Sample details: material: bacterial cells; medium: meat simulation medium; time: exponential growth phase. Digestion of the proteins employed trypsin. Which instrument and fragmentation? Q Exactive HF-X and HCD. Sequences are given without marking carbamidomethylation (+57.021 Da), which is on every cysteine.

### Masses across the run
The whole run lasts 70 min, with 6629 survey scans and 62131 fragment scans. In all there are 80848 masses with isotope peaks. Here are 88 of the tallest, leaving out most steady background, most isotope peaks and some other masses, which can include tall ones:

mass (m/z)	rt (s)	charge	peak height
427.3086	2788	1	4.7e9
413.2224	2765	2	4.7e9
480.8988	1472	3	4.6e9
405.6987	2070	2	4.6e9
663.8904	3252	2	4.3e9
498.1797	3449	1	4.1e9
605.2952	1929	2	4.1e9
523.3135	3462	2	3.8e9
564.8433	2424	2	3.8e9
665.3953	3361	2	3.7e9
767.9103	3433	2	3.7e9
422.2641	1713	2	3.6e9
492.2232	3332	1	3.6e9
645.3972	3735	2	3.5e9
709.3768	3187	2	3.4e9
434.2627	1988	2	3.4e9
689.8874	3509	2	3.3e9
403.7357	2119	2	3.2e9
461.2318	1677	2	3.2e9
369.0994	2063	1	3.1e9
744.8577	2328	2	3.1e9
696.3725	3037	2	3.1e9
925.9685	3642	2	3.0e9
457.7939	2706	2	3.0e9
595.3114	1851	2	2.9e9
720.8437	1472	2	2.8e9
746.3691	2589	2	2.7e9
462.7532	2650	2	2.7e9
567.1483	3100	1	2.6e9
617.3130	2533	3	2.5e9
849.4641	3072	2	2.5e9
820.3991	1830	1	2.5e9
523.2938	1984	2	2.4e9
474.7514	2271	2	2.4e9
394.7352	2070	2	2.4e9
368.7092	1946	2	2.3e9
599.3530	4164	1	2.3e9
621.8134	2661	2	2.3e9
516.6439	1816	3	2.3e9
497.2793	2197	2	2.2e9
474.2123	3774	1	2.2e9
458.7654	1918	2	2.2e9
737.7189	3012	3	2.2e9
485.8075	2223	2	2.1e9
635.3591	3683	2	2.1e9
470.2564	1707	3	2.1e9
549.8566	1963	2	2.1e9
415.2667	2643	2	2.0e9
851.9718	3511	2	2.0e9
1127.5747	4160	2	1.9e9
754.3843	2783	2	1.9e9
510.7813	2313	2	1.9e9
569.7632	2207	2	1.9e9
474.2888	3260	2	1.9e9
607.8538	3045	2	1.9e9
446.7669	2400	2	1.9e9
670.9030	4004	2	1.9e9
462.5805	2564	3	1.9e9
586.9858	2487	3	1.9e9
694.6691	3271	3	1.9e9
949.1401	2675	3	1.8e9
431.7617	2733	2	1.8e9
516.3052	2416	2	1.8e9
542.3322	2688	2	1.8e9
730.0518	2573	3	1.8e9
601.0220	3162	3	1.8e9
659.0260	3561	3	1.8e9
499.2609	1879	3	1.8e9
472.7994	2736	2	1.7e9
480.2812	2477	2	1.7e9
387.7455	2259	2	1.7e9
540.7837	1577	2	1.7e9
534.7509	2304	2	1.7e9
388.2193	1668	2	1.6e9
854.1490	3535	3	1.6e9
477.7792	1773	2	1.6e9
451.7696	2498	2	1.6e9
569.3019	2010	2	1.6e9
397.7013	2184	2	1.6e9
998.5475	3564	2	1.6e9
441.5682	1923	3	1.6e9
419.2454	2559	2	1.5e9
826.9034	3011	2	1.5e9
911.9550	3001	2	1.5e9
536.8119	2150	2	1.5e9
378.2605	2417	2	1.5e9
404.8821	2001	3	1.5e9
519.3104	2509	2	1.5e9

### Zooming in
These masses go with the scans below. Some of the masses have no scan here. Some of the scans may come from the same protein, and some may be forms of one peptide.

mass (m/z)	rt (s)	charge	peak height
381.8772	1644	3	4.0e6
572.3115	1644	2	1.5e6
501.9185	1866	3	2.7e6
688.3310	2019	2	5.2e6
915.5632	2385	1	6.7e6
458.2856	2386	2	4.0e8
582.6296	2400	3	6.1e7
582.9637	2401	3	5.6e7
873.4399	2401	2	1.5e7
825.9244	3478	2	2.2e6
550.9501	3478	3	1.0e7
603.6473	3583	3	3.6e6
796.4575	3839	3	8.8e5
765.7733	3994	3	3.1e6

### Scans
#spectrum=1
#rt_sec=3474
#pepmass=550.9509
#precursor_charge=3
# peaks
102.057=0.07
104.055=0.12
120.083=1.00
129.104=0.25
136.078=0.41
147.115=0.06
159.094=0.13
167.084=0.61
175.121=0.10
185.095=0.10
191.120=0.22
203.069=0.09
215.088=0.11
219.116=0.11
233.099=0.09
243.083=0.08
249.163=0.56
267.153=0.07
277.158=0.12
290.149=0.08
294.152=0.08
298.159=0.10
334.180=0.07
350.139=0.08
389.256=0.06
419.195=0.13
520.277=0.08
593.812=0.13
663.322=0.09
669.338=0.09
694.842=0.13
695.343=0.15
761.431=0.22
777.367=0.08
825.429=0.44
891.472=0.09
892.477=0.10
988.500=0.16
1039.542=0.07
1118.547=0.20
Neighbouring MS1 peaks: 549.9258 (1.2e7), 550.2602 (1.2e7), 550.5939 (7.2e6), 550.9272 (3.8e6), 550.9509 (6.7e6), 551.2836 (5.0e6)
Labelled peaks: imm(F) 120.083, a2 191.120, y9 1118.547, imm(W) 159.094, y3 419.195, imm(M) 104.055, b2 219.116, y1 175.121, y5 663.322, y6 777.367, y2 290.149, b4²⁺ 267.153, imm(E) 102.057
Peptide call: FAWKPLMNIMEDR (prob. 99%)
Source protein: ATP synthase subunit b (atpF, A0AAW9JYK0)

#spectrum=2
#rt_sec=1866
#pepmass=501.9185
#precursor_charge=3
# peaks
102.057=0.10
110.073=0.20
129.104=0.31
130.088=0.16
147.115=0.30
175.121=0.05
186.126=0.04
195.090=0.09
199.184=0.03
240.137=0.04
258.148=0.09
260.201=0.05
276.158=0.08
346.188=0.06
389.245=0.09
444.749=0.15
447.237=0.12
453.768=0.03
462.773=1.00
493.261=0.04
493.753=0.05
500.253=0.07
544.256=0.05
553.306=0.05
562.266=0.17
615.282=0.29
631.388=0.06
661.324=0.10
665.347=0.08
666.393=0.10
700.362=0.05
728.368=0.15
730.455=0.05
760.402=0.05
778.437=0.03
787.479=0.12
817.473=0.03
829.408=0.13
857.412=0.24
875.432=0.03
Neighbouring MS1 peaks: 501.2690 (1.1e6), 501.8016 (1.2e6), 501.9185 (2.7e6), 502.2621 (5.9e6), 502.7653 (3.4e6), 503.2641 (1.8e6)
Labelled peaks: y5 562.266, b7 829.408, y4 447.237, imm(E) 102.057, y3 346.188, b6 700.362, y5-H2O 544.256, y1 175.121
Peptide call: KVVEEDELDTGNR (prob. 90%)
Source protein: 3-dehydroquinate synthase (aroB, A0AAW9K1I0)
Apparently also in the isolation window: DRLDDIEK, charge 2, m/z 502.26; its peaks: y1 147.115, y2 276.158, y3 389.245, b4 500.253, b5 615.282, b6 728.368, b7 857.412

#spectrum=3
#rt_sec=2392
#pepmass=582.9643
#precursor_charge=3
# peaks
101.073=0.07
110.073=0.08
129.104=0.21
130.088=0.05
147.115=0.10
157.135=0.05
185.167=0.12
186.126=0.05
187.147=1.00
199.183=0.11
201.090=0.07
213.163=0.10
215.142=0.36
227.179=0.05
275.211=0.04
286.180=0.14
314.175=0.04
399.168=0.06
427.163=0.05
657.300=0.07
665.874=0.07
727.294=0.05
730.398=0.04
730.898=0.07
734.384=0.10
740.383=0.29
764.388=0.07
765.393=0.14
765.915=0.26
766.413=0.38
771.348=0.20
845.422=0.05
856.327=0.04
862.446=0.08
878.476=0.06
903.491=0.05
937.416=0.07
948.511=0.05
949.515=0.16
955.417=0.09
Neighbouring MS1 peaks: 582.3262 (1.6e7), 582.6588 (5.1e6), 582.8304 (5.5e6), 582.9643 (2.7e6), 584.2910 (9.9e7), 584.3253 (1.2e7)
Labelled peaks: y1-H2O 129.104, b7 771.348, y6 734.384, y1 147.115, y7 862.446, b6 657.300, imm(Q) 101.073, y7-NH3 845.422, y1-NH3 130.088
Peptide call: ARENGENIQDEMLVK via the M+1 peak (prob. 90%)
Source protein: ATP synthase subunit b (atpF, A0AAW9JYK0)

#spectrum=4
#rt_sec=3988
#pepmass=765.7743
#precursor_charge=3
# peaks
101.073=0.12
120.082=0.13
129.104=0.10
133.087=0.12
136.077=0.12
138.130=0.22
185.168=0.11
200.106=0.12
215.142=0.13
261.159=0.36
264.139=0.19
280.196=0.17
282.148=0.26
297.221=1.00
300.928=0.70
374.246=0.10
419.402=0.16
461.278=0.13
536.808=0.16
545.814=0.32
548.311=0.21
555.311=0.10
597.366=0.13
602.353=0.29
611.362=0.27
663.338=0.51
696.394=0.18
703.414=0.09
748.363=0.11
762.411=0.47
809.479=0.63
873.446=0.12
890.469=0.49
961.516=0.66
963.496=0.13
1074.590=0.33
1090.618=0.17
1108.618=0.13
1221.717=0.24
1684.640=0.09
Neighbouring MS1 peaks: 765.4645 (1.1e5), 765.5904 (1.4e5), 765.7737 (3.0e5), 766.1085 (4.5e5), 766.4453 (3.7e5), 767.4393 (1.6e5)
Labelled peaks: y10 961.516, b7 809.479, y7 663.338, y9 890.469, y8 762.411, y3 261.159, y11 1074.590, b10-H2O²⁺ 545.814, b11-H2O²⁺ 602.353, b11²⁺ 611.362, b11 1221.717, y6 548.311, b6 696.394, b10-H2O 1090.618, y5 461.278, int. TL 215.142, imm(F) 120.082, int. PTTLLA 597.366, b10 1108.618, y9-NH3 873.446, int. AQ 200.106, imm(Q) 101.073, y4 374.246, y1-H2O 129.104, b13²⁺ 703.414
Peptide call: GLHFLQIPTTLLAQVDSSIGGK (prob. 99%)
Source protein: 3-dehydroquinate synthase (aroB, A0AAW9K1I0)

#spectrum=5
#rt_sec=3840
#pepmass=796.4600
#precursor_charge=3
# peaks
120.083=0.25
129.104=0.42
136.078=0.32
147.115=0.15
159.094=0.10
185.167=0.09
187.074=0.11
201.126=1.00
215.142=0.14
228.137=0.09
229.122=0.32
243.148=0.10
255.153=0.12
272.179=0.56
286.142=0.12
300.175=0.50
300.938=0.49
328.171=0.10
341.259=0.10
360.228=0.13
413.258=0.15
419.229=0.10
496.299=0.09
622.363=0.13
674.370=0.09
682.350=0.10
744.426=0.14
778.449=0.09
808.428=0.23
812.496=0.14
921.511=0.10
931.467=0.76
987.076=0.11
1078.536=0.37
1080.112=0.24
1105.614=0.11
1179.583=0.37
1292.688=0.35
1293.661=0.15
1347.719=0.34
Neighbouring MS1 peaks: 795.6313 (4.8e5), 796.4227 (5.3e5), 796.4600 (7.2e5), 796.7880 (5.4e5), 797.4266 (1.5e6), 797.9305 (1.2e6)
Labelled peaks: a2 201.126, y12 1347.719, b2 229.122, imm(Y) 136.078, y20²⁺ 1080.112, y7 808.428, y3 360.228, y5 622.363, b3 286.142, y18²⁺ 987.076, int. IVK 341.259, y8 921.511, b7-H2O 682.350, y12²⁺ 674.370
Peptide call: DIGEATIVKIPLSELGEYVNKV (prob. 90%)
Source protein: 3-dehydroquinate synthase (aroB, A0AAW9K1I0)
Apparently also in the isolation window: WLLTFPMNVDVEK, charge 2, m/z 796.43; its peaks: y1 147.115, b2 300.175, b3 413.258, y8 931.467, y9 1078.536, y10 1179.583

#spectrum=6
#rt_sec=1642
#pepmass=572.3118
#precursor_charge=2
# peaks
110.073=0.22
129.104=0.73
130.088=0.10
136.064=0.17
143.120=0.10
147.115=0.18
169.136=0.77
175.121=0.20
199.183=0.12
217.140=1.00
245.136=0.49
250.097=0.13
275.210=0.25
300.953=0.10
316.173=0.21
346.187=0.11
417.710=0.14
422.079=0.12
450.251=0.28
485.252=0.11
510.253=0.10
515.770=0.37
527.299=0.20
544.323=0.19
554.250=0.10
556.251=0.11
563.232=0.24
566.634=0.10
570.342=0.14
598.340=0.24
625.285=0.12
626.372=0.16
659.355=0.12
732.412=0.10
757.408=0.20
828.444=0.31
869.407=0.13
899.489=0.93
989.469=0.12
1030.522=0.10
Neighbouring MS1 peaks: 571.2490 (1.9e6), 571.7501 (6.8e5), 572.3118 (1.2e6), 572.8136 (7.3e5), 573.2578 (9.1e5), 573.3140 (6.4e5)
Labelled peaks: a2 217.140, y8 899.489, y1-H2O 129.104, b2 245.136, y9²⁺ 515.770, y7 828.444, y8²⁺ 450.251, y2 275.210, imm(H) 110.073, b3 316.173, y6 757.408, y4 527.299, y1 147.115, y5 626.372, b8 869.407, y9 1030.522, y1-NH3 130.088
Peptide call: LMAAMVHDKK (prob. 99%)
Source protein: 3-dehydroquinate synthase (aroB, A0AAW9K1I0)

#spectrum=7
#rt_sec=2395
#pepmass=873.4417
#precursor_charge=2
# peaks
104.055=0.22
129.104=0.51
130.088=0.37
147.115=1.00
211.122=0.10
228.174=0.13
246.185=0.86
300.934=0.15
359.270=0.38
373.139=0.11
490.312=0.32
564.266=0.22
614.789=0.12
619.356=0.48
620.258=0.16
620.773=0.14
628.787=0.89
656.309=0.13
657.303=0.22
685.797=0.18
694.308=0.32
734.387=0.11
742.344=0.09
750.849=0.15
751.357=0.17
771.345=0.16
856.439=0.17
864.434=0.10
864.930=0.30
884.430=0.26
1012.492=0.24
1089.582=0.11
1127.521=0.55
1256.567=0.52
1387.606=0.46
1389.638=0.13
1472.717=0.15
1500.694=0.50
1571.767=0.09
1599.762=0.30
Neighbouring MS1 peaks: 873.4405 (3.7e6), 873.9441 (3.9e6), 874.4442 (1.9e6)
Labelled peaks: y1 147.115, b11²⁺ 628.787, y2 246.185, b10 1127.521, b11 1256.567, y1-H2O 129.104, b13 1500.694, y5 619.356, b12 1387.606, y3 359.270, y1-NH3 130.088, b12²⁺ 694.308, y4 490.312, b14 1599.762, parent-NH3²⁺ 864.930, b8 884.430, b9 1012.492, imm(M) 104.055, b6 657.303, b10²⁺ 564.266, b12-NH3²⁺ 685.797, a8 856.439, y13-NH3²⁺ 751.357, b7 771.345, b13²⁺ 750.849, y2-H2O 228.174, int. QDE 373.139, y9 1089.582, y6 734.387, parent-H2O²⁺ 864.434, b2-NH3 211.122, a14 1571.767, b13-NH3²⁺ 742.344
Peptide call: ARENGENIQDEMLVK (prob. 99%)
Source protein: ATP synthase subunit b (atpF, A0AAW9JYK0)

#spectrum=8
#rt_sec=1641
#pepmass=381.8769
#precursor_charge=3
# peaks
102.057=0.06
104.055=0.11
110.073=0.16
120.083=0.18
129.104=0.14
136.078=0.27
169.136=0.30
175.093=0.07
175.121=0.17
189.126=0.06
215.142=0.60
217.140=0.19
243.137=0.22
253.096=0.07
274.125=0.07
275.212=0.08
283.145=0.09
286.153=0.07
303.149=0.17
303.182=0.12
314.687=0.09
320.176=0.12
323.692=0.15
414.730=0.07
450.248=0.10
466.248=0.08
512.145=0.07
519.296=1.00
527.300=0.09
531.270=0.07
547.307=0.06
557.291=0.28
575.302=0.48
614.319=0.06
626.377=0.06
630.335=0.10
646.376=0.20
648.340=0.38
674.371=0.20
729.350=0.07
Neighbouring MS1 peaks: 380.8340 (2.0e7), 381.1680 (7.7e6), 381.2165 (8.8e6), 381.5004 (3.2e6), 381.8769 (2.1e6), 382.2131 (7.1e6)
Same neutral mass as scan 6, at another charge and at about the same time. Recurring here: scan 6's y2, y4 and y8²⁺.
Labelled peaks: a2 217.140, imm(H) 110.073, imm(M) 104.055, y8²⁺ 450.248, y4 527.300, y2 275.212, y7²⁺ 414.730
Peptide call: LMAAMVHDKK (prob. 90%)
Source protein: 3-dehydroquinate synthase (aroB, A0AAW9K1I0)

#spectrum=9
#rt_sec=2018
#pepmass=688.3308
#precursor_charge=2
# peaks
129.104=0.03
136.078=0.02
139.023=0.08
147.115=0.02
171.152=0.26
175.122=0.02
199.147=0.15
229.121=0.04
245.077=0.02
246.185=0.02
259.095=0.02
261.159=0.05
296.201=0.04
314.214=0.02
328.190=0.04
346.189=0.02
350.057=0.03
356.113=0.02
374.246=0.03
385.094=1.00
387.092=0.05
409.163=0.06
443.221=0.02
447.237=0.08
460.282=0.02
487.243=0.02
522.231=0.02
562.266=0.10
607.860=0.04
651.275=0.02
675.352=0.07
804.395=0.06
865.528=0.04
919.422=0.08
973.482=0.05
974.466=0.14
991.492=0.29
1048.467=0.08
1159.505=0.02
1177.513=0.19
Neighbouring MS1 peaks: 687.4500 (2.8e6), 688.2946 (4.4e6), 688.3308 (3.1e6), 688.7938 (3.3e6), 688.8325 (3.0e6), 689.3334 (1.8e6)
Against scan 2, this peptide measures about 128.09 Da lighter. Shared peaks include scan 2's y1, y3, y4 and y5.
Labelled peaks: a2 171.152, y10 1177.513, b2 199.147, y5 562.266, y4 447.237, y9 1048.467, y8 919.422, y6 675.352, y7 804.395, b3 328.190, y10-H2O 1159.505, y1 175.122, y3 346.189
Peptide call: VVEEDELDTGNR (prob. 99%)
Source protein: 3-dehydroquinate synthase (aroB, A0AAW9K1I0)

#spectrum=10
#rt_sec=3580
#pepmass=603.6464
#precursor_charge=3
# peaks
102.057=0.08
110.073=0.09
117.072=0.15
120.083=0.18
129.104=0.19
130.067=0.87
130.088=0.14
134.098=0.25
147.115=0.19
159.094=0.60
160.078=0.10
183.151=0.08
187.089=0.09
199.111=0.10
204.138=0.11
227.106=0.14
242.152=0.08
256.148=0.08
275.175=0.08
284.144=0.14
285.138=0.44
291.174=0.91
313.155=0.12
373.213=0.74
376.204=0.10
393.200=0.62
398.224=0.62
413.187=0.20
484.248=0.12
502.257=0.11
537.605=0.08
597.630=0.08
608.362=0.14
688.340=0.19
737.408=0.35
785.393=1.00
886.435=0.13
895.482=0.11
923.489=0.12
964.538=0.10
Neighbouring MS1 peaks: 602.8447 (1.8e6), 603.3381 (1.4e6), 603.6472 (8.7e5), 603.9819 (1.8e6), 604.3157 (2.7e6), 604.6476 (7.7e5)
Labelled peaks: y6 785.393, y3 373.213, y6²⁺ 393.200, b3 398.224, imm(W) 159.094, b2 285.138, b6 737.408, int. PWE 413.187, y1 147.115, y1-H2O 129.104, y5 688.340, imm(F) 120.083, int. EP 227.106, y1-NH3 130.088, int. PW 284.144, b5 608.362, y7 886.435, b7 923.489, y4-H2O 484.248, y4 502.257, int. TP 199.111, imm(H) 110.073, imm(E) 102.057, int. PW-CO 256.148
Peptide call: FHLPIEWTPWEPEK (prob. 99%)
Source protein: 3-dehydroquinate synthase (aroB, A0AAW9K1I0)

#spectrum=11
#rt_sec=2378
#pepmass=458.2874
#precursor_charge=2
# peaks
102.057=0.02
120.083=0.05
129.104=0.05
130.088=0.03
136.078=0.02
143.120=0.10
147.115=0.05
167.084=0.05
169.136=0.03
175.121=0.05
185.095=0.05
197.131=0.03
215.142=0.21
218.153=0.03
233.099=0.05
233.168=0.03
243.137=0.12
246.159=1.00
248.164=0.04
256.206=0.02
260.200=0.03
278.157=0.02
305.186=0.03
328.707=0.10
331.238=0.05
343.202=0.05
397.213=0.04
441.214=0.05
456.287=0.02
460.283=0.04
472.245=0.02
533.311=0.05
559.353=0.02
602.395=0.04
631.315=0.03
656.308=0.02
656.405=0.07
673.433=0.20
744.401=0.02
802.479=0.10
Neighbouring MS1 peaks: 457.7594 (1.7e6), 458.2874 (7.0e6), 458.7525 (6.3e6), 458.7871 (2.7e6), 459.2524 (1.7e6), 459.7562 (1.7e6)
Labelled peaks: a2 215.142, y7 673.433, b2 243.137, y8 802.479, y7-NH3²⁺ 328.707, y7-NH3 656.405, y3 331.238, int. ASAI 343.202, y1 147.115, y1-H2O 129.104, y6 602.395, y2 218.153, y1-NH3 130.088, imm(E) 102.057, b5 472.245
Peptide call: IEASAIIAK (prob. 99%)
Source protein: ATP synthase subunit b (atpF, A0AAW9JYK0)

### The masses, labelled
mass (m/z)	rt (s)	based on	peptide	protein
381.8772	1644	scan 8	LMAAMVHDKK	aroB
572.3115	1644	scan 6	LMAAMVHDKK	aroB
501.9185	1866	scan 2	KVVEEDELDTGNR	aroB
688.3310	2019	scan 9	VVEEDELDTGNR	aroB
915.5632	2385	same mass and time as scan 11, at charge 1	IEASAIIAK	atpF
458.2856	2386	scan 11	IEASAIIAK	atpF
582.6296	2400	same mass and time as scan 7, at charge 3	ARENGENIQDEMLVK	atpF
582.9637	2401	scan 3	ARENGENIQDEMLVK via the M+1 peak	atpF
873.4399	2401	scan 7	ARENGENIQDEMLVK	atpF
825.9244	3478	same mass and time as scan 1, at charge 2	FAWKPLMNIMEDR	atpF
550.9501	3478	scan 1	FAWKPLMNIMEDR	atpF
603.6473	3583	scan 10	FHLPIEWTPWEPEK	aroB
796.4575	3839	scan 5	DIGEATIVKIPLSELGEYVNKV	aroB
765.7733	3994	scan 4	GLHFLQIPTTLLAQVDSSIGGK	aroB

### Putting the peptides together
- Scans 1, 3, 7 and 11: 3 peptides of ATP synthase subunit b (atpF, A0AAW9JYK0). These scans cover residues 32-44 and 78-101 of its 168 residues.
- Scans 2, 4, 5, 6, 8, 9 and 10: 6 peptides of 3-dehydroquinate synthase (aroB, A0AAW9K1I0). These scans cover residues 121-142, 226-238, 298-321 and 334-355 of its 355 residues.